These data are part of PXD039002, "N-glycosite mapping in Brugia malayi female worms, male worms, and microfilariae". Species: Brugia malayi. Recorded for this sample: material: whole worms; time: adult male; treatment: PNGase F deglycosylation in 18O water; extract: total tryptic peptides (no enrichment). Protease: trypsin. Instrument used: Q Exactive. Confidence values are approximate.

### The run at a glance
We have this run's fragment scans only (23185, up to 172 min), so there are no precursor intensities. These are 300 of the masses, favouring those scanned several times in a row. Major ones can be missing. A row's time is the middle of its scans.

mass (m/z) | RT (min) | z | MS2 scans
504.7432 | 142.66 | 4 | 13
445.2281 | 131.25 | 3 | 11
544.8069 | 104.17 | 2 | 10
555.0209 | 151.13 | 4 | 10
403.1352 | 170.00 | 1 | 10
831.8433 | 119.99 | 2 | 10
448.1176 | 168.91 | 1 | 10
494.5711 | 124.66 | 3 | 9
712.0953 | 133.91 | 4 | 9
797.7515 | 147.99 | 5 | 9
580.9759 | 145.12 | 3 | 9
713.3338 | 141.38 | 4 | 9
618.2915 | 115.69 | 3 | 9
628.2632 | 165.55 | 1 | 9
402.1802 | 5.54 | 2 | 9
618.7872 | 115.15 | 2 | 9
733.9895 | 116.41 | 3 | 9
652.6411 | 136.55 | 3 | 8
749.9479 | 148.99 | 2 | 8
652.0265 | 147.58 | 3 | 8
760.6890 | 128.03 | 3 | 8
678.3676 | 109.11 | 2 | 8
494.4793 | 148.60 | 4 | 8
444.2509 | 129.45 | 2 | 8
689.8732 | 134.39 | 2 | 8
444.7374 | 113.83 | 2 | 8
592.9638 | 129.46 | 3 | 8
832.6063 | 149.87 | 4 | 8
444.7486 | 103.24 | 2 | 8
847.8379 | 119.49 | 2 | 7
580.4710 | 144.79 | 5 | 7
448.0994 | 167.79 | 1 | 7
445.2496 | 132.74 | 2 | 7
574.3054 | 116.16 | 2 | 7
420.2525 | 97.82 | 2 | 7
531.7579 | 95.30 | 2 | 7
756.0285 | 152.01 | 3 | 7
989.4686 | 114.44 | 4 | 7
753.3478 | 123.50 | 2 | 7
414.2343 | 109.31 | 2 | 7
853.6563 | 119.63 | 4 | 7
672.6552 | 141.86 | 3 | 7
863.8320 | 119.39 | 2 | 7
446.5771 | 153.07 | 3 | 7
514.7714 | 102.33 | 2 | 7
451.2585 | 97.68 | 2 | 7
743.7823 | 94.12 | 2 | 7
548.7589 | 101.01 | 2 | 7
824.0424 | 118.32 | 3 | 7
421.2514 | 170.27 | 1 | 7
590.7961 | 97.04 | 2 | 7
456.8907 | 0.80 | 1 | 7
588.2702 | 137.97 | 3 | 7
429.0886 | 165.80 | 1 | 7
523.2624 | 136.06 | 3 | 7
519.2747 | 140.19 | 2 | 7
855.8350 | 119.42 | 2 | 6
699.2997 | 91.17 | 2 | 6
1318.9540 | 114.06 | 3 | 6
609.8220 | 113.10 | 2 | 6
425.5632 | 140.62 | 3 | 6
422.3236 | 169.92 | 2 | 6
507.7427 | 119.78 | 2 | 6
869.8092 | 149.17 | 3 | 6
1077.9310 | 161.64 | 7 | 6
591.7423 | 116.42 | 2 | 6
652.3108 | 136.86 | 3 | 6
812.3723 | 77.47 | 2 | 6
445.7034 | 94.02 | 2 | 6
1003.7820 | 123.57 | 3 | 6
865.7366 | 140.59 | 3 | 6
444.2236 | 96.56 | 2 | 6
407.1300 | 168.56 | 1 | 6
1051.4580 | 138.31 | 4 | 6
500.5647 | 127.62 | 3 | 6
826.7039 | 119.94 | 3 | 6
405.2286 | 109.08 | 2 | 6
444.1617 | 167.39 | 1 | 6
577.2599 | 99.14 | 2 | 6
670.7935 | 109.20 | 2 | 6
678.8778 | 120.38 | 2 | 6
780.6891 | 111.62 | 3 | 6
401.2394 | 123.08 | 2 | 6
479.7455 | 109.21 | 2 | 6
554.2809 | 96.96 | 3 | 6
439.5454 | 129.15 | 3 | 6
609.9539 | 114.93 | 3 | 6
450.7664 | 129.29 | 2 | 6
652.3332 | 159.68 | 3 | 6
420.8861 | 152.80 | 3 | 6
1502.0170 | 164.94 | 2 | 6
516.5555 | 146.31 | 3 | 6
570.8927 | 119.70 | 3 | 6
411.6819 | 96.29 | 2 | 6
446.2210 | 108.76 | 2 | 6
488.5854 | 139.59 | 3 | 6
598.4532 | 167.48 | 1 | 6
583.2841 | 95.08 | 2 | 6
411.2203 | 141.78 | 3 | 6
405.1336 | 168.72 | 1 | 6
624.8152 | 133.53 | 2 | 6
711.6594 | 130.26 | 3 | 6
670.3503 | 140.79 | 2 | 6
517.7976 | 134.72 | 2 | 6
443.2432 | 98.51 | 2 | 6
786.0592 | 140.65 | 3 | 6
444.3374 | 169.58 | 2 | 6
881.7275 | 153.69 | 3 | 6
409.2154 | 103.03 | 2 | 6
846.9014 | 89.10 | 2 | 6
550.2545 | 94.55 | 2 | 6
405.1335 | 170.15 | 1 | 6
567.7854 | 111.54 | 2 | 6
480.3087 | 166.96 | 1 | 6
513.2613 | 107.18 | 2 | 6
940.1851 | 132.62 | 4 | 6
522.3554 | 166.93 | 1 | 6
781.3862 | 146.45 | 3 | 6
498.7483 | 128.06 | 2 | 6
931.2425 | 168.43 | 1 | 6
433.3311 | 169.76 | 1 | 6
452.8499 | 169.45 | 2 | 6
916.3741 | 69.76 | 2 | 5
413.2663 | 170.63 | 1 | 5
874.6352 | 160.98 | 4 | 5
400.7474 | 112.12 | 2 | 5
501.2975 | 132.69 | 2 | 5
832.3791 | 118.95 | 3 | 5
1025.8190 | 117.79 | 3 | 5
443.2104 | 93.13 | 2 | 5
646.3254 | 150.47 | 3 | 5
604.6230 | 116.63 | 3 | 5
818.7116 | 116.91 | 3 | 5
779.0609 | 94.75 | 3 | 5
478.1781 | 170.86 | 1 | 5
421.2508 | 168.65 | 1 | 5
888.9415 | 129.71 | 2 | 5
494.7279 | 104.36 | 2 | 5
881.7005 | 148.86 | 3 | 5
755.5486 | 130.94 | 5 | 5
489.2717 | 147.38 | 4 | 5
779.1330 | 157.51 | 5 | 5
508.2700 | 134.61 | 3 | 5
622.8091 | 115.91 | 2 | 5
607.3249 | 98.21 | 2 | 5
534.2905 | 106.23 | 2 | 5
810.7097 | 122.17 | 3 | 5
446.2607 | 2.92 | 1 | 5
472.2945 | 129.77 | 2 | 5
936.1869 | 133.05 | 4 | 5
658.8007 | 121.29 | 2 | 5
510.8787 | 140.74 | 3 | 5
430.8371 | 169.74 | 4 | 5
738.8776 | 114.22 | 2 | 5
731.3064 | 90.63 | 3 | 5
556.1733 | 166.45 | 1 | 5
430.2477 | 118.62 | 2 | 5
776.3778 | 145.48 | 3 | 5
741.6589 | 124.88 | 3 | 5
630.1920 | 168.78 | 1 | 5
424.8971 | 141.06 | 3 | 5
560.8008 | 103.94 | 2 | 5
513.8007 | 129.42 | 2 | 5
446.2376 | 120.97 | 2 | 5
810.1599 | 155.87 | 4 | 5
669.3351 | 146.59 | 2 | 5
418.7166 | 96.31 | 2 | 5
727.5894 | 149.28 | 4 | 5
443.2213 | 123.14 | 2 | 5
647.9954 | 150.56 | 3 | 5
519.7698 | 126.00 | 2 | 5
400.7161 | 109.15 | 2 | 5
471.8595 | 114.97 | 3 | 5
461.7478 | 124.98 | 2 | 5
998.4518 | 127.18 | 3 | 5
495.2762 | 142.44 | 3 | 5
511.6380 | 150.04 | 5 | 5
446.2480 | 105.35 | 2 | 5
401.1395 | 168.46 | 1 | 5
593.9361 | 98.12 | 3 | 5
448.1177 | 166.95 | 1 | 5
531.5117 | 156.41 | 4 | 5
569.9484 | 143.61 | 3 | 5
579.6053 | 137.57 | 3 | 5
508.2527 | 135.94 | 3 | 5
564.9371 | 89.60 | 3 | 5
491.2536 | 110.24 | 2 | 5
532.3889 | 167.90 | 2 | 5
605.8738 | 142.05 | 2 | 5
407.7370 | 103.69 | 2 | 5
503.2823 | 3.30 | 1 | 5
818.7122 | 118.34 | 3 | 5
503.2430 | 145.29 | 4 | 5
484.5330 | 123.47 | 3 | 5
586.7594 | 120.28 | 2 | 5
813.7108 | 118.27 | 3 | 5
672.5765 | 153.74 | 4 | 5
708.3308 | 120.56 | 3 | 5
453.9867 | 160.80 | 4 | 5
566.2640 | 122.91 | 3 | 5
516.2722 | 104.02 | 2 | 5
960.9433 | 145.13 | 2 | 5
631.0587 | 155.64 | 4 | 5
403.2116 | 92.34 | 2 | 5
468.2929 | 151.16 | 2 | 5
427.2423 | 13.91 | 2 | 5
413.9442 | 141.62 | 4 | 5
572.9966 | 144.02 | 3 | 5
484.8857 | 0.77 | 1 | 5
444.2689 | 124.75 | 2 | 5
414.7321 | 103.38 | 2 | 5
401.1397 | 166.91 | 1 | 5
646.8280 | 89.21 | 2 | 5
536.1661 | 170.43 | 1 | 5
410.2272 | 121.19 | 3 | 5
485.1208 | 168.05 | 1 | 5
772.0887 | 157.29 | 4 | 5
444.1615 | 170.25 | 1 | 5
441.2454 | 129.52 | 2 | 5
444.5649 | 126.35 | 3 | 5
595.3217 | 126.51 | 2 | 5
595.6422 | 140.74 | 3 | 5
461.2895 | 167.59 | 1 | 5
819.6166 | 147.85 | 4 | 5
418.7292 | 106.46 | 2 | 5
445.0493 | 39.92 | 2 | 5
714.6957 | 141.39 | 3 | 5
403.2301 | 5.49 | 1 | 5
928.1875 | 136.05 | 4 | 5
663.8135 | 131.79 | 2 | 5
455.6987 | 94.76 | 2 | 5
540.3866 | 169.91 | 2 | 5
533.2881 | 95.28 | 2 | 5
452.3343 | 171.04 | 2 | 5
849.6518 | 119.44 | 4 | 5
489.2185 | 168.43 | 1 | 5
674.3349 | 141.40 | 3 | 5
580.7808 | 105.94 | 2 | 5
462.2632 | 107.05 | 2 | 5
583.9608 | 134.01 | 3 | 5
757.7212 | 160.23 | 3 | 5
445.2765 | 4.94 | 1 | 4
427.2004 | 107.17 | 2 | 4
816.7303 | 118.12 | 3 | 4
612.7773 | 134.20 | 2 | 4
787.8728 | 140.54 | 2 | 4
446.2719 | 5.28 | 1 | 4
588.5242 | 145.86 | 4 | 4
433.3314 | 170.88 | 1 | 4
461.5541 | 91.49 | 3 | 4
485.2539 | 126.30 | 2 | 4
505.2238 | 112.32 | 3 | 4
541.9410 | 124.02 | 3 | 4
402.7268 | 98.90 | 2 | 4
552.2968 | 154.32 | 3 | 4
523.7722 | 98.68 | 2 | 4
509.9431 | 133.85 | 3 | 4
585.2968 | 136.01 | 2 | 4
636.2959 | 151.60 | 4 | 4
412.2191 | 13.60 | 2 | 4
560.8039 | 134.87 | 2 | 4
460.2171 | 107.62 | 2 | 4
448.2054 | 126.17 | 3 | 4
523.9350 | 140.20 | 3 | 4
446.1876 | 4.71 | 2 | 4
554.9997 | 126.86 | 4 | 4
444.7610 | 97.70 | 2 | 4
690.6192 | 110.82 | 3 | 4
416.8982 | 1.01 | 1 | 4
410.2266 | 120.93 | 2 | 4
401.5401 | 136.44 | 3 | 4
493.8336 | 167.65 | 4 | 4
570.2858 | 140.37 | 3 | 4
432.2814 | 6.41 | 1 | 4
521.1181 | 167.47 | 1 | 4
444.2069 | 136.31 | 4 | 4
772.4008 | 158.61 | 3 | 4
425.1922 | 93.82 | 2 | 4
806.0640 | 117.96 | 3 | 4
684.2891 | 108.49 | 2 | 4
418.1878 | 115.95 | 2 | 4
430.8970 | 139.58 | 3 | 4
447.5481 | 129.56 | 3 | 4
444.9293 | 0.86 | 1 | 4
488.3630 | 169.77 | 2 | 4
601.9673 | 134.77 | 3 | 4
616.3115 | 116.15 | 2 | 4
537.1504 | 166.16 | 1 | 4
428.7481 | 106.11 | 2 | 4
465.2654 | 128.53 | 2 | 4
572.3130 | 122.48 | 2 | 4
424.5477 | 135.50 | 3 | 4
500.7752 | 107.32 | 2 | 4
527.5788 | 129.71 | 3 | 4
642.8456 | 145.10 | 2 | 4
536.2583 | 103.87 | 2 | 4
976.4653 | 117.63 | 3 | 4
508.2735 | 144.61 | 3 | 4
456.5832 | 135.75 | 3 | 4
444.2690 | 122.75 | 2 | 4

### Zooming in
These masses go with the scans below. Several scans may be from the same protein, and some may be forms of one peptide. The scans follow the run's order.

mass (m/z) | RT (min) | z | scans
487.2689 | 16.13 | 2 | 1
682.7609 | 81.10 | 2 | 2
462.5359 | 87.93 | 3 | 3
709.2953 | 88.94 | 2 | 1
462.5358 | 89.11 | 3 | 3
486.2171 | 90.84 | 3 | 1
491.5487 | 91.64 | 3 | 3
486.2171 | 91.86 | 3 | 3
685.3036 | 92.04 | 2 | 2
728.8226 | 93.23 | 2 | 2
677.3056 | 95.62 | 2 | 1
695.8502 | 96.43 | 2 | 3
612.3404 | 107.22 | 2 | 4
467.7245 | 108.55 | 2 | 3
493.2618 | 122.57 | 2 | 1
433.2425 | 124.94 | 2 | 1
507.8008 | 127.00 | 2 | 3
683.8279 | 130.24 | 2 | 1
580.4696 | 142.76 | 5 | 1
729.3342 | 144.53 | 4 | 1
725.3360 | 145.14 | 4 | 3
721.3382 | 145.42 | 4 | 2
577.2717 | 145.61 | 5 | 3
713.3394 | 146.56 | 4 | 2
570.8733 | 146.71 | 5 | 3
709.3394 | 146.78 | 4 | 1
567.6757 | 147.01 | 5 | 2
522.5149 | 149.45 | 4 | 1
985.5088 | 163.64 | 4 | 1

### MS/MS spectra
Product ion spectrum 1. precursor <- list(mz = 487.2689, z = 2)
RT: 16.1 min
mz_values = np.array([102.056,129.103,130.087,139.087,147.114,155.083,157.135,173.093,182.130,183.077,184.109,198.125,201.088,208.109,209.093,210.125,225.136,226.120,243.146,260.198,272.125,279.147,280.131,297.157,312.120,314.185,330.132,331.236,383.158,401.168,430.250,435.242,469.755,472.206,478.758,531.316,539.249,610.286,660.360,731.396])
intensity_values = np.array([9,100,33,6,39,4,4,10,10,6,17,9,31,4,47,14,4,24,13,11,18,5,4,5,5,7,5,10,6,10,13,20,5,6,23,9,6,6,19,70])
Proposed sequence: NKAEAEALK
Estimated probability: 99%
Source protein: Bm8718 (Bm8718, A0A0J9XMP1)
Ions assigned:
102.056,immonium E
129.103,y1-H2O
130.087,y1-NH3
147.114,y1
173.093,int AE-CO
183.077,int AE-H2O
201.088,int AE
225.136,b2-H2O
226.120,b2-NH3
243.146,b2
260.198,y2
272.125,int AEA
297.157,b3-NH3
312.120,int EAE-H2O
314.185,b3
330.132,int EAE
331.236,y3
401.168,int AEAE
430.250,y8 2+
478.758,prec-NH3 2+
531.316,y5
660.360,y6
731.396,y7

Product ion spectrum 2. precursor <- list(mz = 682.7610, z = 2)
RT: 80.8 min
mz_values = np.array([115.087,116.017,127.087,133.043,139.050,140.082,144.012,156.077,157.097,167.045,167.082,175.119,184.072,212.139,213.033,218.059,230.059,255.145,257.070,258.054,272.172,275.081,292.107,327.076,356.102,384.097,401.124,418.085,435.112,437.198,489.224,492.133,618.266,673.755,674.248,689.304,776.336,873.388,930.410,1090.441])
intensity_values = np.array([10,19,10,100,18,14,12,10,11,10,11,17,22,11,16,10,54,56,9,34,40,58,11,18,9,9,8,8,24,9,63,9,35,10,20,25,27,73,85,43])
Proposed sequence: C[+57.0215]NC[+57.0215]GPSAEGC[+57.0215]PR
Estimated probability: 99%
Source protein: Bm2854 (Bm2854, A0A0K0J7S1)
Ions assigned:
133.043,a1
175.119,y1
218.059,int C[+57.0215]G
255.145,y2-NH3
257.070,b2-H2O
258.054,b2-NH3
272.172,y2
275.081,b2
418.085,b3-NH3
435.112,b3
437.198,y8 2+
489.224,y4
492.133,b4
618.266,y5
673.755,prec-H2O 2+
674.248,prec-NH3 2+
689.304,y6
776.336,y7
873.388,y8
930.410,y9
1090.441,y10

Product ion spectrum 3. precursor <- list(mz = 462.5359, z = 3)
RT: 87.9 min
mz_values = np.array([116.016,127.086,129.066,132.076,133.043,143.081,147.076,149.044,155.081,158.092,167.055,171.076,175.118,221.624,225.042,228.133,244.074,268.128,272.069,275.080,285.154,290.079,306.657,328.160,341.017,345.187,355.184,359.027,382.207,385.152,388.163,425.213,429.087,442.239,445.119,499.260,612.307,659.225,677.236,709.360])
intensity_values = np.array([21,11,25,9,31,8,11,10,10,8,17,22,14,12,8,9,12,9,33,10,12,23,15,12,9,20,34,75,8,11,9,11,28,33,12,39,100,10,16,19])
Proposed sequence: EC[+57.0215]INC[+57.0215]PP[+15.9949]GPP[+15.9949]GR
Estimated probability: 75%
Next best: none of these, 25%
Source protein: Bm2854 (Bm2854, A0A0K0J7S1), if the peptide is right
Ions assigned:
127.086,int GP-CO
133.043,immonium C(cam)
143.081,int P[+15.9949]G-CO
155.081,int GP
158.092,y1-NH3
171.076,int P[+15.9949]G
175.118,y1
221.624,y4 2+
228.133,int IN
268.128,int PP[+15.9949]G
272.069,b2-H2O
275.080,int NC[+57.0215]
290.079,b2
306.657,y6 2+
328.160,y3-NH3
345.187,y3
355.184,y7 2+
385.152,b3-H2O
388.163,int C[+57.0215]IN
425.213,y4-NH3
442.239,y4
499.260,y5
612.307,y6
659.225,b5-H2O
677.236,b5
709.360,y7

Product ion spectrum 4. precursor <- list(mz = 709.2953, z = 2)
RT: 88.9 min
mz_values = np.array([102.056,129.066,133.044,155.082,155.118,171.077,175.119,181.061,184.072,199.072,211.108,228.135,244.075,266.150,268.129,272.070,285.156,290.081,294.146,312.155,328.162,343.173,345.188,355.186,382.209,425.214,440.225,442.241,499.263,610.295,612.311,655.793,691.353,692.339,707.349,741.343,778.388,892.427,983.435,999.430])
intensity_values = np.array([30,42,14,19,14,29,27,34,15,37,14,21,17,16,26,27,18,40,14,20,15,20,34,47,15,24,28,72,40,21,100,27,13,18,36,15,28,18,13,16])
Proposed sequence: unidentified

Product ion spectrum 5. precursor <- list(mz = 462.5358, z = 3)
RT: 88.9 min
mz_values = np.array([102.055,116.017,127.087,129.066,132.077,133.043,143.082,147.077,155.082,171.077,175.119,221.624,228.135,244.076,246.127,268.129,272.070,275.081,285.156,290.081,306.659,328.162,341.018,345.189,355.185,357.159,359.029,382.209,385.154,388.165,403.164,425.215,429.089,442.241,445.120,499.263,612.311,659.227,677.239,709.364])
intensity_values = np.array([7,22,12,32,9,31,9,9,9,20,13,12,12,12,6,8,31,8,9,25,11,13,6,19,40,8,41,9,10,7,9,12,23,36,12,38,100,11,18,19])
Proposed sequence: EC[+57.0215]INC[+57.0215]PP[+15.9949]GPP[+15.9949]GR
Estimated probability: 75%
Next best: none of these, 25%
Source protein: Bm2854 (Bm2854, A0A0K0J7S1), if the peptide is right
Ions assigned:
102.055,a1
127.087,int GP-CO
133.043,immonium C(cam)
143.082,int P[+15.9949]G-CO
155.082,int GP
171.077,int P[+15.9949]G
175.119,y1
221.624,y4 2+
228.135,int IN
268.129,int PP[+15.9949]G
272.070,b2-H2O
275.081,int NC[+57.0215]
290.081,b2
306.659,y6 2+
328.162,y3-NH3
345.189,y3
355.185,y7 2+
385.154,b3-H2O
388.165,int C[+57.0215]IN
403.164,b3
425.215,y4-NH3
442.241,y4
499.263,y5
612.311,y6
659.227,b5-H2O
677.239,b5
709.364,y7

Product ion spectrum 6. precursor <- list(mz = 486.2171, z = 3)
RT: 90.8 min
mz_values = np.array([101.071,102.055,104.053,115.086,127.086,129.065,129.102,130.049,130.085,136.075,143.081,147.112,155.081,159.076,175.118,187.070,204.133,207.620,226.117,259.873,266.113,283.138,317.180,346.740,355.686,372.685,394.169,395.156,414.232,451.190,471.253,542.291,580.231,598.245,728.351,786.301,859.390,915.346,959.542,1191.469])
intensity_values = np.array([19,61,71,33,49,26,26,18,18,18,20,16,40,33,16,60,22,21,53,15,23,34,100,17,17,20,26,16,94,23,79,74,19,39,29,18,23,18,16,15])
Proposed sequence: EGPQGEMGEAGPP[+15.9949]GK
Estimated probability: 75%
Next best: none of these, 25%
Source protein: Bm2854 (Bm2854, A0A0K0J7S1), if the peptide is right
Ions assigned:
101.071,immonium Q
102.055,a1
104.053,immonium M
127.086,int GP-CO
129.065,int AG
129.102,y1-H2O
130.085,y1-NH3
147.112,y1
155.081,int GP
159.076,a2
187.070,b2
204.133,y2
207.620,y4 2+
226.117,int PQ
266.113,b3-H2O
283.138,int GPQ
317.180,y3
394.169,b4-H2O
395.156,b4-NH3
414.232,y4
451.190,b5-H2O
471.253,y5
542.291,y6
580.231,b6-H2O
598.245,b6
728.351,y8
786.301,b8
859.390,y9
915.346,b9

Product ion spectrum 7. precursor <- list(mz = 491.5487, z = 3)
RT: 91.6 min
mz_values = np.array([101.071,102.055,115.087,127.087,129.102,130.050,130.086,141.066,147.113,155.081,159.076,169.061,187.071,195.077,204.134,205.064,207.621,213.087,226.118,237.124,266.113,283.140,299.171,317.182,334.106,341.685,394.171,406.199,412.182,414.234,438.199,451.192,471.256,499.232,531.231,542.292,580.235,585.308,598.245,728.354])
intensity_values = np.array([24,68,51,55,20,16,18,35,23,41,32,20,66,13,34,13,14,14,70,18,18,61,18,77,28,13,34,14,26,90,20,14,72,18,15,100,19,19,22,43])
Proposed sequence: EGPQGEM[+15.9949]GEAGPP[+15.9949]GK
Estimated probability: 75%
Next best: none of these, 25%
Source protein: Bm2854 (Bm2854, A0A0K0J7S1), if the peptide is right
Ions assigned:
101.071,immonium Q
102.055,a1
127.087,int GP-CO
129.102,y1-H2O
130.086,y1-NH3
147.113,y1
155.081,int GP
159.076,a2
169.061,b2-H2O
187.071,b2
204.134,y2
205.064,int M[+15.9949]G
207.621,y4 2+
226.118,int PQ
266.113,b3-H2O
283.140,int GPQ
299.171,y3-H2O
317.182,y3
334.106,int GEM[+15.9949]
394.171,b4-H2O
406.199,y9-CH4SO 2+
412.182,b4
414.234,y4
438.199,y9 2+
451.192,b5-H2O
471.256,y5
499.232,y11-CH4SO 2+
531.231,y11 2+
542.292,y6
580.235,b6-H2O
598.245,b6
728.354,y8

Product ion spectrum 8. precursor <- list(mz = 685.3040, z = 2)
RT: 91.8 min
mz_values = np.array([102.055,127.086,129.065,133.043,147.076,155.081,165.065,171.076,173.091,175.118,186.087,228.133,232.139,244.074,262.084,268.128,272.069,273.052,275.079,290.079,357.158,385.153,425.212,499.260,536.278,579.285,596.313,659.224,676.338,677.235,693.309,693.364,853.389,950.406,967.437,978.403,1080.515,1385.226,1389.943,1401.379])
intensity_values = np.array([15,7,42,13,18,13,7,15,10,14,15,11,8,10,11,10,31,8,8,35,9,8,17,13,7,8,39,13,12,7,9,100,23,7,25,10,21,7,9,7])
Proposed sequence: EC[+57.0215]INC[+57.0215]PPGPP[+15.9949]GR
Estimated probability: 65%
Next best: none of these, 35%
Source protein: Bm2854 (Bm2854, A0A0K0J7S1), if the peptide is right
Ions assigned:
102.055,a1
127.086,int PG-CO
133.043,immonium C(cam)
155.081,int PG
171.076,int P[+15.9949]G
175.118,y1
228.133,int IN
232.139,y2
262.084,a2
268.128,int GPP[+15.9949]
272.069,b2-H2O
275.079,int NC[+57.0215]
290.079,b2
385.153,b3-H2O
425.212,y4-NH3
499.260,y5
579.285,y6-NH3
596.313,y6
659.224,b5-H2O
676.338,y7-NH3
677.235,b5
693.364,y7
853.389,y8
950.406,y9-NH3
967.437,y9
1080.515,y10

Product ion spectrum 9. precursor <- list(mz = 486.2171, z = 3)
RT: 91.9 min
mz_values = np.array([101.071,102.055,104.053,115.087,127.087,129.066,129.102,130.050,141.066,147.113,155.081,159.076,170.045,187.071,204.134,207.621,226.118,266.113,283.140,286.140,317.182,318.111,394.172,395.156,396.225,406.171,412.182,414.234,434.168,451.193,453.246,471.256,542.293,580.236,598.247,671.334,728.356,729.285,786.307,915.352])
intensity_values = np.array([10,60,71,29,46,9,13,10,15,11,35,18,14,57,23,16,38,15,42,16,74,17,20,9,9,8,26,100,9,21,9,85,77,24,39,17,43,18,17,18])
Proposed sequence: EGPQGEMGEAGPP[+15.9949]GK
Estimated probability: 99%
Source protein: Bm2854 (Bm2854, A0A0K0J7S1)
Ions assigned:
101.071,immonium Q
102.055,a1
104.053,immonium M
127.087,int GP-CO
129.066,int AG
129.102,y1-H2O
147.113,y1
155.081,int GP
159.076,a2
187.071,b2
204.134,y2
207.621,y4 2+
226.118,int PQ
266.113,b3-H2O
283.140,int GPQ
317.182,y3
318.111,int GEM
394.172,b4-H2O
395.156,b4-NH3
396.225,y4-H2O
412.182,b4
414.234,y4
451.193,b5-H2O
471.256,y5
542.293,y6
580.236,b6-H2O
598.247,b6
671.334,y7
728.356,y8
729.285,b7
786.307,b8
915.352,b9

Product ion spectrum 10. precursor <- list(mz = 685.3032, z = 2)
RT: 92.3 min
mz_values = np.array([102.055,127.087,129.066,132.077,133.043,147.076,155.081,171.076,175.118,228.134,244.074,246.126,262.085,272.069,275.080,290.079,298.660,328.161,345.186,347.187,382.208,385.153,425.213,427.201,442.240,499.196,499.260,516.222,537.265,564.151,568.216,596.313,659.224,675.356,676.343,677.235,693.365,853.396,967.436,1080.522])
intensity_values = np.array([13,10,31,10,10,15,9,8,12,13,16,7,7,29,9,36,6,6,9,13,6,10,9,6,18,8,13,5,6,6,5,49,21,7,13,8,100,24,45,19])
Proposed sequence: EC[+57.0215]INC[+57.0215]PPGPP[+15.9949]GR
Estimated probability: 75%
Next best: none of these, 25%
Source protein: Bm2854 (Bm2854, A0A0K0J7S1), if the peptide is right
Ions assigned:
102.055,a1
127.087,int PG-CO
133.043,immonium C(cam)
155.081,int PG
171.076,int P[+15.9949]G
175.118,y1
228.134,int IN
262.085,a2
272.069,b2-H2O
275.080,int NC[+57.0215]
290.079,b2
298.660,y6 2+
328.161,y3-NH3
345.186,y3
347.187,y7 2+
385.153,b3-H2O
425.213,y4-NH3
427.201,y8 2+
442.240,y4
499.196,b4-H2O
499.260,y5
596.313,y6
659.224,b5-H2O
676.343,y7-NH3
677.235,b5
693.365,y7
853.396,y8
967.436,y9
1080.522,y10

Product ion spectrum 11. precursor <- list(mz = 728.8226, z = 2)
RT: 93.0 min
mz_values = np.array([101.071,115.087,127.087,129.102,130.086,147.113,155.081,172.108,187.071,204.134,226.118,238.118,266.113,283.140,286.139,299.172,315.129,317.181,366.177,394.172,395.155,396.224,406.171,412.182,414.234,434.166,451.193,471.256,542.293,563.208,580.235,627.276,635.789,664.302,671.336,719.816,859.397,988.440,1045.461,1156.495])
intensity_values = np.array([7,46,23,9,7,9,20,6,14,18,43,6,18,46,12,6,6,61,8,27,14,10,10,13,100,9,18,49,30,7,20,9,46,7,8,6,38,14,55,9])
The same neutral mass as scan 9, in a different charge state. The peaks in common include scan 9's b4, y1, y2, y3, y4, y5, y6 and y7.
Proposed sequence: EGPQGEMGEAGPP[+15.9949]GK
Estimated probability: 99%
Source protein: Bm2854 (Bm2854, A0A0K0J7S1)
Ions assigned:
101.071,immonium Q
127.087,int GP-CO
129.102,y1-H2O
130.086,y1-NH3
147.113,y1
155.081,int GP
187.071,b2
204.134,y2
226.118,int PQ
266.113,b3-H2O
283.140,int GPQ
299.172,y3-H2O
315.129,int QGE
317.181,y3
394.172,b4-H2O
395.155,b4-NH3
396.224,y4-H2O
412.182,b4
414.234,y4
451.193,b5-H2O
471.256,y5
542.293,y6
580.235,b6-H2O
627.276,y13-NH3 2+
635.789,y13 2+
664.302,y14 2+
671.336,y7
719.816,prec-H2O 2+
859.397,y9
988.440,y10
1045.461,y11
1156.495,y12-NH3

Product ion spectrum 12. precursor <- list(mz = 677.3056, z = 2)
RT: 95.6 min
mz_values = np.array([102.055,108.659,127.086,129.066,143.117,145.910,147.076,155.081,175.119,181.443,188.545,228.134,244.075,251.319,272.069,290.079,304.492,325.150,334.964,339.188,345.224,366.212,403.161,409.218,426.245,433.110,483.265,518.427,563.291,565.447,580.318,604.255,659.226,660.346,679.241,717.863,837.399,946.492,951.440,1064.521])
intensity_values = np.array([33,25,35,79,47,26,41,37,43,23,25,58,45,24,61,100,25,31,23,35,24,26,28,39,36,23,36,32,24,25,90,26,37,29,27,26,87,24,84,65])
Proposed sequence: EC[+57.0215]INC[+57.0215]PPGPPGR
Estimated probability: 99%
Source protein: Bm2854 (Bm2854, A0A0K0J7S1)
Ions assigned:
102.055,a1
127.086,int PG-CO
155.081,int PG
175.119,y1
228.134,int IN
272.069,b2-H2O
290.079,b2
339.188,y7 2+
403.161,b3
409.218,y4-NH3
426.245,y4
483.265,y5
563.291,y6-NH3
580.318,y6
659.226,b5-H2O
660.346,y7-NH3
837.399,y8
951.440,y9
1064.521,y10

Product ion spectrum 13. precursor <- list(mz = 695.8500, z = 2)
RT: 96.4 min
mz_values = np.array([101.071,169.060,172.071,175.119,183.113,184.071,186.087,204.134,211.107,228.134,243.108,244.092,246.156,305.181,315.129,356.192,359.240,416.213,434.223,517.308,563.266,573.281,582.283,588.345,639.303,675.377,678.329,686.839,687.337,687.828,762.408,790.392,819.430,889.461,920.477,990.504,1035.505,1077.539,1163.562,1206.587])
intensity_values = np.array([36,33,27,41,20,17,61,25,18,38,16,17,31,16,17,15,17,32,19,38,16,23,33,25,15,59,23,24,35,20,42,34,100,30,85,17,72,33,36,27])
Proposed sequence: LNQDTGSSASAIAR
Estimated probability: 99%
Source protein: Phosphate carrier protein, mitochondrial (Bm13762, A0A0H5SBT6)
Ions assigned:
101.071,immonium Q
175.119,y1
211.107,b2-NH3
228.134,b2
243.108,int NQ
244.092,int QD
246.156,y2
356.192,b3
359.240,y3
517.308,y5
573.281,y12-H2O 2+
582.283,y12 2+
588.345,y6
639.303,y13 2+
675.377,y7
686.839,prec-H2O 2+
687.337,prec-NH3 2+
762.408,y8
819.430,y9
920.477,y10
1035.505,y11
1163.562,y12

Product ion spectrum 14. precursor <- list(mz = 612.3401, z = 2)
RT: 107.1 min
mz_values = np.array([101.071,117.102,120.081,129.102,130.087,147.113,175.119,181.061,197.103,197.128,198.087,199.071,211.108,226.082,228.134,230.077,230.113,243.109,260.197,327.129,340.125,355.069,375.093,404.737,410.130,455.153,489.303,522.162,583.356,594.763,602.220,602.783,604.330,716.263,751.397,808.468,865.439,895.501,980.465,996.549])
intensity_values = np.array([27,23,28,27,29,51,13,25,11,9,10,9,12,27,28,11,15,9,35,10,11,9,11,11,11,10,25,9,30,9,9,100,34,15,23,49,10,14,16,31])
Proposed sequence: VQTSPGAPPTLR
Estimated probability: 90%
Source protein: Phosphate carrier protein, mitochondrial (Bm13762, A0A0H5SBT6)
Ions assigned:
101.071,immonium Q
175.119,y1
211.108,b2-NH3
228.134,b2
404.737,y8 2+
583.356,y5
808.468,y8
895.501,y9
996.549,y10
Likely co-fragmented peptide: QNDNFDTQLK [z=2] - y1 147.113, b2 243.109, y2 260.197, y4 489.303, y5 604.330, y6 751.397, y7 865.439, y8 980.465

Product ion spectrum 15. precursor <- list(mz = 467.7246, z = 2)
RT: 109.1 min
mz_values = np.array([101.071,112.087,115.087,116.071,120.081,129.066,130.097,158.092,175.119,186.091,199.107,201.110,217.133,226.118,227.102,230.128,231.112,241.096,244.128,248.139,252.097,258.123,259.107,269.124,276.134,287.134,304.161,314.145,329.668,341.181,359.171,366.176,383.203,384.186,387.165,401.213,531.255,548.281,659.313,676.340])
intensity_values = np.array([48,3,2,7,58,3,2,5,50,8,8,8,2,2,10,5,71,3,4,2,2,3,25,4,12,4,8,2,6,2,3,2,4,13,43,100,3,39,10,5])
Proposed sequence: [-17.0265]-QFQFPER
Estimated probability: 99%
Source protein: Bm2854 (Bm2854, A0A0K0J7S1)
Ions assigned:
101.071,immonium Q
112.087,immonium R-NH3
120.081,immonium F
158.092,y1-NH3
175.119,y1
199.107,int PE-CO
227.102,int PE
231.112,a2
241.096,b2-H2O
248.139,int FQ-CO
259.107,b2
276.134,int FQ
287.134,y2-NH3
304.161,y2
329.668,y5-H2O 2+
359.171,a3
383.203,y3-H2O
384.186,y3-NH3
387.165,b3
401.213,y3
531.255,y4-NH3
548.281,y4
659.313,y5-NH3
676.340,y5

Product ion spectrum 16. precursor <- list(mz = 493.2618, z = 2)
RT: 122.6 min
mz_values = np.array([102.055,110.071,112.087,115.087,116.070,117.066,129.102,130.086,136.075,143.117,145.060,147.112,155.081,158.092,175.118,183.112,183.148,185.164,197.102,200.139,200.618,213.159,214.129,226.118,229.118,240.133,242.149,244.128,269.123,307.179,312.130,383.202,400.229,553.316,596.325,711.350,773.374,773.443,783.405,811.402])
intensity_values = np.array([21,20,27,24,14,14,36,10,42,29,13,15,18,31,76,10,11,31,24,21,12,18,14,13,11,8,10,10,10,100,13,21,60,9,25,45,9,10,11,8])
Proposed sequence: SGIDGRPGAR
Estimated probability: 80%
Next best: none of these, 20%
Source protein: Bm2854 (Bm2854, A0A0K0J7S1), if the peptide is right
Ions assigned:
112.087,immonium R-NH3
117.066,a2
145.060,b2
155.081,int PG
158.092,y1-NH3
175.118,y1
214.129,int GR
226.118,int PGA
229.118,int ID
240.133,b3-H2O
307.179,y6 2+
383.202,y4-NH3
400.229,y4
596.325,y6-NH3
711.350,y7-NH3
783.405,a9
811.402,b9

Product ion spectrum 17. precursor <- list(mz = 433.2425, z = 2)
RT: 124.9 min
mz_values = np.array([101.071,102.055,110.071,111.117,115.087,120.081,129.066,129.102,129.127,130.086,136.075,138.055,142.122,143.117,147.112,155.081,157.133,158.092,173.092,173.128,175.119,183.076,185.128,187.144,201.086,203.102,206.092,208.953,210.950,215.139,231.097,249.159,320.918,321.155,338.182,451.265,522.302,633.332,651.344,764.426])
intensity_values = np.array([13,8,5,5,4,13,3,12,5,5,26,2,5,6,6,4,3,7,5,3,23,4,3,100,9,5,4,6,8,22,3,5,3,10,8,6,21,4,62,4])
Proposed sequence: TLEALYR
Estimated probability: 99%
Source protein: Phosphate carrier protein, mitochondrial (Bm13762, A0A0H5SBT6)
Ions assigned:
102.055,immonium E
136.075,immonium Y
157.133,int AL-CO
158.092,y1-NH3
173.092,int EA-CO
175.119,y1
183.076,int EA-H2O
185.128,int AL
187.144,a2
201.086,int EA
215.139,b2
321.155,y2-NH3
338.182,y2
451.265,y3
522.302,y4
633.332,y5-H2O
651.344,y5
764.426,y6

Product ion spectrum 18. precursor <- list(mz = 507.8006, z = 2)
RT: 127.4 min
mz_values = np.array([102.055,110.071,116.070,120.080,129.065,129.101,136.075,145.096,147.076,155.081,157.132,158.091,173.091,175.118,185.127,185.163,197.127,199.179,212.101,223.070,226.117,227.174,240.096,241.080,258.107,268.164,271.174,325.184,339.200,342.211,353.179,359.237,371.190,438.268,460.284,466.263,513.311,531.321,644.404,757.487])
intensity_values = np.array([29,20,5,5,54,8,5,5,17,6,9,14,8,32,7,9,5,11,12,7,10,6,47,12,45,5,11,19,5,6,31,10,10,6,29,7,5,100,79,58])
Proposed sequence: EQIIATALR
Estimated probability: 99%
Source protein: Bm8718 (Bm8718, A0A0J9XMP1)
Ions assigned:
102.055,a1
145.096,int AT-CO
155.081,int AT-H2O
157.132,int IA-CO
158.091,y1-NH3
173.091,int AT
175.118,y1
185.127,int IA
199.179,int II-CO
227.174,int II
240.096,b2-H2O
241.080,b2-NH3
258.107,b2
271.174,y2-NH3
342.211,y3-NH3
353.179,b3-H2O
359.237,y3
371.190,b3
460.284,y4
466.263,b4-H2O
513.311,y5-H2O
531.321,y5
644.404,y6
757.487,y7

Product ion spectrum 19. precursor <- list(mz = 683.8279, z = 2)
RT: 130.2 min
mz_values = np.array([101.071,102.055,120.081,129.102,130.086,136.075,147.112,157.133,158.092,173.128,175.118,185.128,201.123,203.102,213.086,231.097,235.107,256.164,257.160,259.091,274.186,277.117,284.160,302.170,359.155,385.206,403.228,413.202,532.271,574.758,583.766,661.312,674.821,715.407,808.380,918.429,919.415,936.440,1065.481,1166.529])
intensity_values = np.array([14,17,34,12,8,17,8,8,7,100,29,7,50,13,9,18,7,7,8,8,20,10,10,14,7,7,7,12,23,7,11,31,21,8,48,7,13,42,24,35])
Proposed sequence: SLTEQFEEEVR
Estimated probability: 99%
Source protein: Methionine aminopeptidase 2 (bma-map-2, A0A0H5SJL5)
Ions assigned:
101.071,immonium Q
102.055,immonium E
120.081,immonium F
158.092,y1-NH3
173.128,a2
175.118,y1
201.123,b2
203.102,int TE-CO
213.086,int TE-H2O
231.097,int TE
257.160,y2-NH3
259.091,int EE
274.186,y2
277.117,int FE
284.160,b3-H2O
302.170,b3
359.155,int TEQ
403.228,y3
413.202,b4-H2O
532.271,y4
574.758,y9-H2O 2+
583.766,y9 2+
661.312,y5
674.821,prec-H2O 2+
808.380,y6
918.429,y7-H2O
919.415,y7-NH3
936.440,y7
1065.481,y8
1166.529,y9

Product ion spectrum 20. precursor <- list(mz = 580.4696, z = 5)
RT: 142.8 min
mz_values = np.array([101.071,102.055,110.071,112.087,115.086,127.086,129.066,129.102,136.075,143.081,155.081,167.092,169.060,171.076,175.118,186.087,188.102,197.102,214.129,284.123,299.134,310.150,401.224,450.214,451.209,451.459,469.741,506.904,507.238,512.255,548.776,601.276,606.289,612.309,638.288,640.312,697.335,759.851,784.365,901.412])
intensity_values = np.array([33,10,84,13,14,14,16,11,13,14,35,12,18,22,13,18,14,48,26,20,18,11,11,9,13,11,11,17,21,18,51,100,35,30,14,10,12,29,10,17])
Proposed sequence: GRP[+15.9949]GQQGSQGQPGEP[+15.9949]GHDGTP[+15.9949]GRP[+15.9949]GPP[+15.9949]GR
Estimated probability: 30%
Next best: none of these, 70%
Source protein: Bm2854 (Bm2854, A0A0K0J7S1), if the peptide is right
Ions assigned:
101.071,immonium Q
102.055,immonium E
110.071,immonium H
112.087,immonium R-NH3
127.086,int PG-CO
143.081,int P[+15.9949]G-CO
155.081,int PG
171.076,int P[+15.9949]G
175.118,y1
186.087,int GQ
197.102,b2-NH3
214.129,b2
284.123,int PGE
299.134,int P[+15.9949]GQ
310.150,b3-NH3
450.214,y13 3+
469.741,y9 2+
506.904,y15 3+
507.238,y15 3+ isotope
512.255,b5
548.776,y11 2+
601.276,y18 3+
606.289,y12 2+
612.309,y6
640.312,b6
697.335,b7
759.851,y15 2+
784.365,b8
901.412,y18 2+

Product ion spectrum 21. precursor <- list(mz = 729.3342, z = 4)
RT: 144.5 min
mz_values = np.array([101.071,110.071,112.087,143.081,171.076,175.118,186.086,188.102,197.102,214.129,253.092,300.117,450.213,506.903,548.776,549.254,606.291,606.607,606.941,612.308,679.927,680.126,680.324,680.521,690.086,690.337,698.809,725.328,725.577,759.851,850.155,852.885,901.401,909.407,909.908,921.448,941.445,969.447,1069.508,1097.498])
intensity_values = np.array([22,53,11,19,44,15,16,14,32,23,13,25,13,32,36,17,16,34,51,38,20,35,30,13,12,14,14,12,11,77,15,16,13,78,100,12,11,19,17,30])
Proposed sequence: GRP[+15.9949]GQQGSQGQP[+15.9949]GEP[+15.9949]GHDGTP[+15.9949]GRP[+15.9949]GPP[+15.9949]GR
Estimated probability: 35%
Next best: none of these, 65%
Source protein: Bm2854 (Bm2854, A0A0K0J7S1), if the peptide is right
Ions assigned:
101.071,immonium Q
110.071,immonium H
112.087,immonium R-NH3
143.081,int P[+15.9949]G-CO
171.076,int P[+15.9949]G
175.118,y1
186.086,int GQ
197.102,b2-NH3
214.129,b2
253.092,int HD
300.117,int P[+15.9949]GE
450.213,y13 3+
506.903,y15 3+
548.776,y11 2+
549.254,b11 2+
606.291,y12 2+
606.607,y18 3+
606.941,y18 3+ isotope
612.308,y6
698.809,b14 2+
759.851,y15 2+
852.885,y17 2+
909.407,y18 2+
909.908,y18 2+ isotope
921.448,y9-NH3
941.445,a10
969.447,b10
1069.508,a11
1097.498,b11

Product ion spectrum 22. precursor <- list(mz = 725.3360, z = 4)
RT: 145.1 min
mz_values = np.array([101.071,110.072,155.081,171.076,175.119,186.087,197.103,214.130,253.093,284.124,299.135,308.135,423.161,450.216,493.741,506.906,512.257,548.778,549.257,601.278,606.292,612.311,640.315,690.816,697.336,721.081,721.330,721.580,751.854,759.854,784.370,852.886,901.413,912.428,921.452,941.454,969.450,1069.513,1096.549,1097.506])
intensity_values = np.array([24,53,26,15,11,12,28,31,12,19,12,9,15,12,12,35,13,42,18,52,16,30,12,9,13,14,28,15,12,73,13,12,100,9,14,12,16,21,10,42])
Proposed sequence: GRP[+15.9949]GQQGSQGQPGEP[+15.9949]GHDGTP[+15.9949]GRP[+15.9949]GPP[+15.9949]GR
Estimated probability: 60%
Next best: none of these, 40%
Source protein: Bm2854 (Bm2854, A0A0K0J7S1), if the peptide is right
Ions assigned:
101.071,immonium Q
110.072,immonium H
155.081,int PG
171.076,int P[+15.9949]G
175.119,y1
186.087,int GQ
197.103,b2-NH3
214.130,b2
253.093,int HD
284.124,int PGE
299.135,int P[+15.9949]GQ
308.135,int P[+15.9949]GH
423.161,int P[+15.9949]GHD
450.216,y13 3+
506.906,y15 3+
512.257,b5
548.778,y11 2+
549.257,b11 2+
601.278,y18 3+
606.292,y12 2+
612.311,y6
640.315,b6
690.816,b14 2+
697.336,b7
721.081,prec-NH3 4+
721.330,prec-NH3 4+ isotope
721.580,prec-NH3 4+ 2nd isotope
759.854,y15 2+
784.370,b8
852.886,y17 2+
901.413,y18 2+
912.428,b9
921.452,y9-NH3
941.454,a10
969.450,b10
1069.513,a11
1096.549,y11
1097.506,b11

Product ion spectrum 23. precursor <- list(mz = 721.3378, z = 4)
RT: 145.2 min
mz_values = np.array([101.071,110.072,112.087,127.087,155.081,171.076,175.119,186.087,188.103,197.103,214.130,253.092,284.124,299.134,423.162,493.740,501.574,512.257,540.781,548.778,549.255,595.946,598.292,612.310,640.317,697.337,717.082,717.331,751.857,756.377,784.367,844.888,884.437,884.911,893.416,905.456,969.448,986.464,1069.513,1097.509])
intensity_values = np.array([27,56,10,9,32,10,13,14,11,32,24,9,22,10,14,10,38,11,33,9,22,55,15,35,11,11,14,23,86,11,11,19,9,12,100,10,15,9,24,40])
Proposed sequence: GRP[+15.9949]GQQGSQGQPGEP[+15.9949]GHDGTPGRP[+15.9949]GPP[+15.9949]GR
Estimated probability: 30%
Next best: none of these, 70%
Source protein: Bm2854 (Bm2854, A0A0K0J7S1), if the peptide is right
Ions assigned:
101.071,immonium Q
110.072,immonium H
112.087,immonium R-NH3
127.087,int PG-CO
155.081,int PG
171.076,int P[+15.9949]G
175.119,y1
186.087,int GQ
197.103,b2-NH3
214.130,b2
253.092,int HD
284.124,int PGE
299.134,int P[+15.9949]GQ
423.162,int P[+15.9949]GHD
501.574,y15 3+
512.257,b5
540.781,y11 2+
549.255,b11 2+
595.946,y18 3+
598.292,y12 2+
612.310,y6
640.317,b6
697.337,b7
717.082,prec-NH3 4+
717.331,prec-NH3 4+ isotope
751.857,y15 2+
756.377,a8
784.367,b8
844.888,y17 2+
893.416,y18 2+
905.456,y9-NH3
969.448,b10
1069.513,a11
1097.509,b11

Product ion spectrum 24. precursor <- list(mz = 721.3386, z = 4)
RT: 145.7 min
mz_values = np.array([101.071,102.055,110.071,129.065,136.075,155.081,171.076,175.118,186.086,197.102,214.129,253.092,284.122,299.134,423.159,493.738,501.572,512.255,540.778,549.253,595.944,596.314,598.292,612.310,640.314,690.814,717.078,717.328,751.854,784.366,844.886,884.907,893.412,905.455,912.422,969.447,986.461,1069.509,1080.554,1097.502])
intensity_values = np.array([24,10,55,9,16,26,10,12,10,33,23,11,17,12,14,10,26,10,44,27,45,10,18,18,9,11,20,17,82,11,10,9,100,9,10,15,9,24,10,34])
Proposed sequence: GRP[+15.9949]GQQGSQGQPGEP[+15.9949]GHDGTPGRP[+15.9949]GPP[+15.9949]GR
Estimated probability: 10%
Next best: GRP[+15.9949]GQQGSQGQPGEP[+15.9949]GHDGTP[+15.9949]GRPGPP[+15.9949]GR, 10%; GRP[+15.9949]GQQGSQGQPGEP[+15.9949]GHDGTP[+15.9949]GRP[+15.9949]GPPGR, 10%; none of these, 70%
The fragments leave the site open.
Source protein: Bm2854 (Bm2854, A0A0K0J7S1), if the peptide is right
Ions assigned under the best match:
101.071,immonium Q
102.055,immonium E
110.071,immonium H
155.081,int PG
171.076,int P[+15.9949]G
175.118,y1
186.086,int GQ
197.102,b2-NH3
214.129,b2
253.092,int HD
284.122,int PGE
299.134,int P[+15.9949]GQ
423.159,int P[+15.9949]GHD
501.572,y15 3+
512.255,b5
540.778,y11 2+
549.253,b11 2+
595.944,y18 3+
598.292,y12 2+
612.310,y6
640.314,b6
690.814,b14 2+
717.078,prec-NH3 4+
717.328,prec-NH3 4+ isotope
751.854,y15 2+
784.366,b8
844.886,y17 2+
884.907,y18-NH3 2+
893.412,y18 2+
905.455,y9-NH3
912.422,b9
969.447,b10
1069.509,a11
1080.554,y11
1097.502,b11

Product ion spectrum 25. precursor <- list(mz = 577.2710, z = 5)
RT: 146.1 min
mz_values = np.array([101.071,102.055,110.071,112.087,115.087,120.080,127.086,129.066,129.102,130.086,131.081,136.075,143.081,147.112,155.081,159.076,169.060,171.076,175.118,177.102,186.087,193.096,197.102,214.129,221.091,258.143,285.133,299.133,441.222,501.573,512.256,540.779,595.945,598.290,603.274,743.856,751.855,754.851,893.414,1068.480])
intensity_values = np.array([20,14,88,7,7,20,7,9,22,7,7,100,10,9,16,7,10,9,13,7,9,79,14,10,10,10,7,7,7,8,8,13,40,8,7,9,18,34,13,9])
Proposed sequence: GRP[+15.9949]GQQGSQGQPGEP[+15.9949]GHDGTP[+15.9949]GRP[+15.9949]GPPGR
Estimated probability: 10%
Next best: GRP[+15.9949]GQQGSQGQPGEP[+15.9949]GHDGTP[+15.9949]GRPGPP[+15.9949]GR, 10%; GRP[+15.9949]GQQGSQGQPGEP[+15.9949]GHDGTPGRP[+15.9949]GPP[+15.9949]GR, 10%; none of these, 70%
The fragments leave the site open.
Source protein: Bm2854 (Bm2854, A0A0K0J7S1), if the peptide is right
Ions assigned under the best match:
101.071,immonium Q
102.055,immonium E
110.071,immonium H
112.087,immonium R-NH3
175.118,y1
197.102,b2-NH3
214.129,b2
299.133,int P[+15.9949]GQ
501.573,y15 3+
512.256,b5
540.779,y11 2+
595.945,y18 3+
598.290,y12 2+
751.855,y15 2+
893.414,y18 2+

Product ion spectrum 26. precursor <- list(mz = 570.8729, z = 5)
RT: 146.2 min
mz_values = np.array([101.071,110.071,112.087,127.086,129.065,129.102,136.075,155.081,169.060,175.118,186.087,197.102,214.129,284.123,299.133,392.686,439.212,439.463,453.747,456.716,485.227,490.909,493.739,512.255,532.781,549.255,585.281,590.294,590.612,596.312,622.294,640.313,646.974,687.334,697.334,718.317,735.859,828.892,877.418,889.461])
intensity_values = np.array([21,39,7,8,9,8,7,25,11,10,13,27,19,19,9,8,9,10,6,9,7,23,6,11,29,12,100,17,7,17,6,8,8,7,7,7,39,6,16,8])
Proposed sequence: GRP[+15.9949]GQQGSQGQPGEPGHDGTPGRP[+15.9949]GPPGR
Estimated probability: 35%
Next best: GRP[+15.9949]GQQGSQGQPGEPGHDGTPGRPGPP[+15.9949]GR, 35%; none of these, 30%
The fragments leave the site open.
Source protein: Bm2854 (Bm2854, A0A0K0J7S1), if the peptide is right
Ions assigned under the best match:
101.071,immonium Q
110.071,immonium H
112.087,immonium R-NH3
127.086,int PG-CO
155.081,int PG
175.118,y1
186.087,int GQ
197.102,b2-NH3
214.129,b2
284.123,int PGE
299.133,int P[+15.9949]GQ
392.686,b8 2+
453.747,y9 2+
456.716,b9 2+
485.227,b10 2+
490.909,y15 3+
512.255,b5
532.781,y11 2+
549.255,b11 2+
585.281,y18 3+
590.294,y12 2+
596.312,y6
640.313,b6
646.974,y20 3+
687.334,y14 2+
697.334,b7
735.859,y15 2+
828.892,y17 2+
877.418,y18 2+
889.461,y9-NH3

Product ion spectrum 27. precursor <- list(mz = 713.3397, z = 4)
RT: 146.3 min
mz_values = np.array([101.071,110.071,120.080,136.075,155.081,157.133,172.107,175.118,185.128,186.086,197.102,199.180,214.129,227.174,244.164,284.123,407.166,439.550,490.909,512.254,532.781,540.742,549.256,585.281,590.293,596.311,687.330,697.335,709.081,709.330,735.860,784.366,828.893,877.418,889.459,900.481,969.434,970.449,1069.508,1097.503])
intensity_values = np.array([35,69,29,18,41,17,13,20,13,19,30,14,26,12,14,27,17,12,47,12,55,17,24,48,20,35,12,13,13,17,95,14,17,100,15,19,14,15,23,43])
Proposed sequence: GRP[+15.9949]GQQGSQGQPGEPGHDGTPGRP[+15.9949]GPPGR
Estimated probability: 35%
Next best: GRP[+15.9949]GQQGSQGQPGEPGHDGTPGRPGPP[+15.9949]GR, 35%; none of these, 30%
The fragments leave the site open.
Source protein: Bm2854 (Bm2854, A0A0K0J7S1), if the peptide is right
Ions assigned under the best match:
101.071,immonium Q
110.071,immonium H
155.081,int PG
175.118,y1
186.086,int GQ
197.102,b2-NH3
214.129,b2
284.123,int PGE
407.166,int PGHD
439.550,y13 3+
490.909,y15 3+
512.254,b5
532.781,y11 2+
540.742,b11-NH3 2+
549.256,b11 2+
585.281,y18 3+
590.293,y12 2+
596.311,y6
687.330,y14 2+
697.335,b7
709.081,prec-NH3 4+
709.330,prec-NH3 4+ isotope
735.860,y15 2+
784.366,b8
828.893,y17 2+
877.418,y18 2+
889.459,y9-NH3
1069.508,a11
1097.503,b11

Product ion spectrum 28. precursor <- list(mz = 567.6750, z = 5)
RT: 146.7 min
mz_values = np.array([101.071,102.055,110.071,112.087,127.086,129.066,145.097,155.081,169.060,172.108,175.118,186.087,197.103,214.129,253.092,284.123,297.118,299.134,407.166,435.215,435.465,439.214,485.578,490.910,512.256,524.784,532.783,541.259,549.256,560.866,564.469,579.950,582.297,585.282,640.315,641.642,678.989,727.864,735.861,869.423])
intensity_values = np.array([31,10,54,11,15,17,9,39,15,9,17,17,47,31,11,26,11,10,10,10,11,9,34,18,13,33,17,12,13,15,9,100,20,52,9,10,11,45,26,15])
Proposed sequence: GRP[+15.9949]GQQGSQGQPGEPGHDGTPGRPGPPGR
Estimated probability: 40%
Next best: none of these, 60%
Source protein: Bm2854 (Bm2854, A0A0K0J7S1), if the peptide is right
Ions assigned:
101.071,immonium Q
102.055,immonium E
110.071,immonium H
112.087,immonium R-NH3
127.086,int PG-CO
155.081,int PG
175.118,y1
186.087,int GQ
197.103,b2-NH3
214.129,b2
253.092,int HD
284.123,int PGE
299.134,int P[+15.9949]GQ
407.166,int PGHD
485.578,y15 3+
512.256,b5
524.784,y11 2+
549.256,b11 2+
579.950,y18 3+
582.297,y12 2+
640.315,b6
641.642,y20 3+
727.864,y15 2+
869.423,y18 2+

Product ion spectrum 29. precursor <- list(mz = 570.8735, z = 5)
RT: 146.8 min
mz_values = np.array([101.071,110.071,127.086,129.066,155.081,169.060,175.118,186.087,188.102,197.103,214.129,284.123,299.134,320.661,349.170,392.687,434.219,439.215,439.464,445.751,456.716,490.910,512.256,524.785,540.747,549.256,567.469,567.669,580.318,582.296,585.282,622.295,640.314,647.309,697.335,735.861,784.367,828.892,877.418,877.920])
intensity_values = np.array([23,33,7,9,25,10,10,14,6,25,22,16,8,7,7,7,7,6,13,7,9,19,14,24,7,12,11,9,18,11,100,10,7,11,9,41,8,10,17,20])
Proposed sequence: GRP[+15.9949]GQQGSQGQPGEP[+15.9949]GHDGTPGRPGPPGR
Estimated probability: 70%
Next best: none of these, 30%
Source protein: Bm2854 (Bm2854, A0A0K0J7S1), if the peptide is right
Ions assigned:
101.071,immonium Q
110.071,immonium H
127.086,int PG-CO
155.081,int PG
175.118,y1
186.087,int GQ
197.103,b2-NH3
214.129,b2
284.123,int PGE
299.134,int P[+15.9949]GQ
320.661,b6 2+
349.170,b7 2+
392.687,b8 2+
434.219,y13 3+
445.751,y9 2+
456.716,b9 2+
490.910,y15 3+
512.256,b5
524.785,y11 2+
540.747,b11-NH3 2+
549.256,b11 2+
567.469,prec-NH3 5+
567.669,prec-NH3 5+ isotope
580.318,y6
582.296,y12 2+
585.282,y18 3+
640.314,b6
697.335,b7
735.861,y15 2+
784.367,b8
828.892,y17 2+
877.418,y18 2+
877.920,y18 2+ isotope

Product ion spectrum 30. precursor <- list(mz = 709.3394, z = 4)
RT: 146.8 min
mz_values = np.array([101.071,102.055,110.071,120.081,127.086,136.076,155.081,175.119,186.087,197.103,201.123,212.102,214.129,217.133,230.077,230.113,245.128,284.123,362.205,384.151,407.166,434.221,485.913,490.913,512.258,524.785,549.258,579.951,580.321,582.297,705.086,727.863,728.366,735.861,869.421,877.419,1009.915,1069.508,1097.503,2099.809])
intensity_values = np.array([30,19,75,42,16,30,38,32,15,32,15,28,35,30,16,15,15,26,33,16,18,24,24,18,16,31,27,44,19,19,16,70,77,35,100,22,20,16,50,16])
Proposed sequence: GRP[+15.9949]GQQGSQGQPGEPGHDGTPGRPGPPGR
Estimated probability: 40%
Next best: none of these, 60%
Source protein: Bm2854 (Bm2854, A0A0K0J7S1), if the peptide is right
Ions assigned:
101.071,immonium Q
102.055,immonium E
110.071,immonium H
127.086,int PG-CO
155.081,int PG
175.119,y1
186.087,int GQ
197.103,b2-NH3
214.129,b2
284.123,int PGE
407.166,int PGHD
434.221,y13 3+
512.258,b5
524.785,y11 2+
549.258,b11 2+
579.951,y18 3+
580.321,y6
582.297,y12 2+
705.086,prec-NH3 4+
727.863,y15 2+
728.366,y15 2+ isotope
869.421,y18 2+
1069.508,y22 2+
1097.503,b11

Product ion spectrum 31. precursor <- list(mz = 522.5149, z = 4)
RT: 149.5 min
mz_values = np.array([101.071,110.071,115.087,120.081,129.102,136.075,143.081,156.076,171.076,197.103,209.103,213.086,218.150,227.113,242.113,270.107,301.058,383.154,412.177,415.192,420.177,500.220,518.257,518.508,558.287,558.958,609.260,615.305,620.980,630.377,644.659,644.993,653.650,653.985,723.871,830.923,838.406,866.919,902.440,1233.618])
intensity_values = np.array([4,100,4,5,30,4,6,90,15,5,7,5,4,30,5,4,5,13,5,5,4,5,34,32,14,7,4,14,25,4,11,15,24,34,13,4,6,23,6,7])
Proposed sequence: none found

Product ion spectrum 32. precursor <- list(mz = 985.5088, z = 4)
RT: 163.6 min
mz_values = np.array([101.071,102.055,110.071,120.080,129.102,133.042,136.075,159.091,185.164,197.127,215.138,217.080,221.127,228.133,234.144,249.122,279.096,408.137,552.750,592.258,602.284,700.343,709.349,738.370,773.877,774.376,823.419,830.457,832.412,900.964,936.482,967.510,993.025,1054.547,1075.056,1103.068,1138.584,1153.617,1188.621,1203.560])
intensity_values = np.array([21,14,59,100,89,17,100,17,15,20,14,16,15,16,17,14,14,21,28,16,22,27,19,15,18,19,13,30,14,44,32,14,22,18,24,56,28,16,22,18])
Proposed sequence: SEC[+57.0215]TKQEQLVITFVAGYIAGVFC[+57.0215]AIVSHPADTIVSK
Estimated probability: 90%
Source protein: Phosphate carrier protein, mitochondrial (Bm13762, A0A0H5SBT6)
Ions assigned:
101.071,immonium Q
102.055,immonium E
110.071,immonium H
120.080,immonium F
129.102,y1-H2O
133.042,immonium C(cam)
136.075,immonium Y
215.138,y4-NH3 2+
217.080,b2
221.127,int TF-CO
228.133,int VAG
234.144,y2
249.122,int TF
552.750,b9 2+
602.284,b10 2+
700.343,b12-H2O 2+
709.349,b12 2+
773.877,b13-H2O 2+
774.376,b13-NH3 2+
823.419,b14-H2O 2+
830.457,y8
832.412,b14 2+
900.964,y17 2+
936.482,y18 2+
967.510,y9
993.025,y19 2+
1054.547,y10
1103.068,y21 2+
1138.584,y22 2+
1153.617,y11
1203.560,b10

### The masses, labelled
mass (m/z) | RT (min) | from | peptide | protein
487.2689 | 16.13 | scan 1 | NKAEAEALK | Bm8718 (A0A0J9XMP1)
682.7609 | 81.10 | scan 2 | C[+57.0215]NC[+57.0215]GPSAEGC[+57.0215]PR | Bm2854 (A0A0K0J7S1)
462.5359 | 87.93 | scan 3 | EC[+57.0215]INC[+57.0215]PP[+15.9949]GPP[+15.9949]GR (uncertain) | Bm2854 (A0A0K0J7S1), if the peptide is right
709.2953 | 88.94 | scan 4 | unknown | -
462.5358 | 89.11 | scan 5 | EC[+57.0215]INC[+57.0215]PP[+15.9949]GPP[+15.9949]GR (uncertain) | Bm2854 (A0A0K0J7S1), if the peptide is right
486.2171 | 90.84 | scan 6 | EGPQGEMGEAGPP[+15.9949]GK (uncertain) | Bm2854 (A0A0K0J7S1), if the peptide is right
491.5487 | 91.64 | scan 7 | EGPQGEM[+15.9949]GEAGPP[+15.9949]GK (uncertain) | Bm2854 (A0A0K0J7S1), if the peptide is right
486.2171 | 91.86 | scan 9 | EGPQGEMGEAGPP[+15.9949]GK | Bm2854 (A0A0K0J7S1)
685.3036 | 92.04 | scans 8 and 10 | EC[+57.0215]INC[+57.0215]PPGPP[+15.9949]GR (uncertain) | Bm2854 (A0A0K0J7S1), if the peptide is right
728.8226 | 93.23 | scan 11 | EGPQGEMGEAGPP[+15.9949]GK | Bm2854 (A0A0K0J7S1)
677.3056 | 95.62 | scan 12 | EC[+57.0215]INC[+57.0215]PPGPPGR | Bm2854 (A0A0K0J7S1)
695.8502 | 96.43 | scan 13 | LNQDTGSSASAIAR | Phosphate carrier protein, mitochondrial (A0A0H5SBT6)
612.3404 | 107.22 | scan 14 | VQTSPGAPPTLR | Phosphate carrier protein, mitochondrial (A0A0H5SBT6)
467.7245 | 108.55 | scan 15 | [-17.0265]-QFQFPER | Bm2854 (A0A0K0J7S1)
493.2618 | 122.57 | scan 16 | SGIDGRPGAR (uncertain) | Bm2854 (A0A0K0J7S1), if the peptide is right
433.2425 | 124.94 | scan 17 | TLEALYR | Phosphate carrier protein, mitochondrial (A0A0H5SBT6)
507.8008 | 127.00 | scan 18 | EQIIATALR | Bm8718 (A0A0J9XMP1)
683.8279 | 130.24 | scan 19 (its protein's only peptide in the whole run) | SLTEQFEEEVR | bma-map-2 (rests on one peptide)
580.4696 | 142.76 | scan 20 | GRP[+15.9949]GQQGSQGQPGEP[+15.9949]GHDGTP[+15.9949]GRP[+15.9949]GPP[+15.9949]GR (only a guess) | Bm2854 (A0A0K0J7S1), if the peptide is right
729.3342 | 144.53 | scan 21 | GRP[+15.9949]GQQGSQGQP[+15.9949]GEP[+15.9949]GHDGTP[+15.9949]GRP[+15.9949]GPP[+15.9949]GR (only a guess) | Bm2854 (A0A0K0J7S1), if the peptide is right
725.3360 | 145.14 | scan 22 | GRP[+15.9949]GQQGSQGQPGEP[+15.9949]GHDGTP[+15.9949]GRP[+15.9949]GPP[+15.9949]GR (uncertain) | Bm2854 (A0A0K0J7S1), if the peptide is right
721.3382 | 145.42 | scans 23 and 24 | GRP[+15.9949]GQQGSQGQPGEP[+15.9949]GHDGTPGRP[+15.9949]GPP[+15.9949]GR (only a guess) | Bm2854 (A0A0K0J7S1), if the peptide is right
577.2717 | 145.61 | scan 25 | GRP[+15.9949]GQQGSQGQPGEP[+15.9949]GHDGTP[+15.9949]GRP[+15.9949]GPPGR (only a guess) | Bm2854 (A0A0K0J7S1), if the peptide is right
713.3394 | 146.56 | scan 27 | GRP[+15.9949]GQQGSQGQPGEPGHDGTPGRP[+15.9949]GPPGR (only a guess) | Bm2854 (A0A0K0J7S1), if the peptide is right
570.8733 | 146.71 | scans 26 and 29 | GRP[+15.9949]GQQGSQGQPGEP[+15.9949]GHDGTPGRPGPPGR (uncertain) | Bm2854 (A0A0K0J7S1), if the peptide is right
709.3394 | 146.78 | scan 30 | GRP[+15.9949]GQQGSQGQPGEPGHDGTPGRPGPPGR (only a guess) | Bm2854 (A0A0K0J7S1), if the peptide is right
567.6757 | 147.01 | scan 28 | GRP[+15.9949]GQQGSQGQPGEPGHDGTPGRPGPPGR (only a guess) | Bm2854 (A0A0K0J7S1), if the peptide is right
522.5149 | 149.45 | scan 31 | unknown | -
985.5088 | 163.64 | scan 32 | SEC[+57.0215]TKQEQLVITFVAGYIAGVFC[+57.0215]AIVSHPADTIVSK | Phosphate carrier protein, mitochondrial (A0A0H5SBT6)

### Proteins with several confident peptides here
- Scans 1 and 18: 2 peptides of Bm8718 (Bm8718, A0A0J9XMP1). These scans cover residues 104-112 and 117-125 of its 130 residues.
- Scans 2, 9, 11, 12 and 15: 4 peptides of Bm2854 (Bm2854, A0A0K0J7S1). These scans cover residues 84-102 and 141-167 of its 300 residues. Scans 3, 5, 6, 7, 8, 10, 16, 20, 21, 22, 23, 24, 25, 26, 27, 28, 29 and 30 may belong here too.
- Scans 13, 14, 17 and 32: 4 peptides of Phosphate carrier protein, mitochondrial (Bm13762, A0A0H5SBT6). These scans cover residues 206-217, 257-263 and 271-320 of its 380 residues.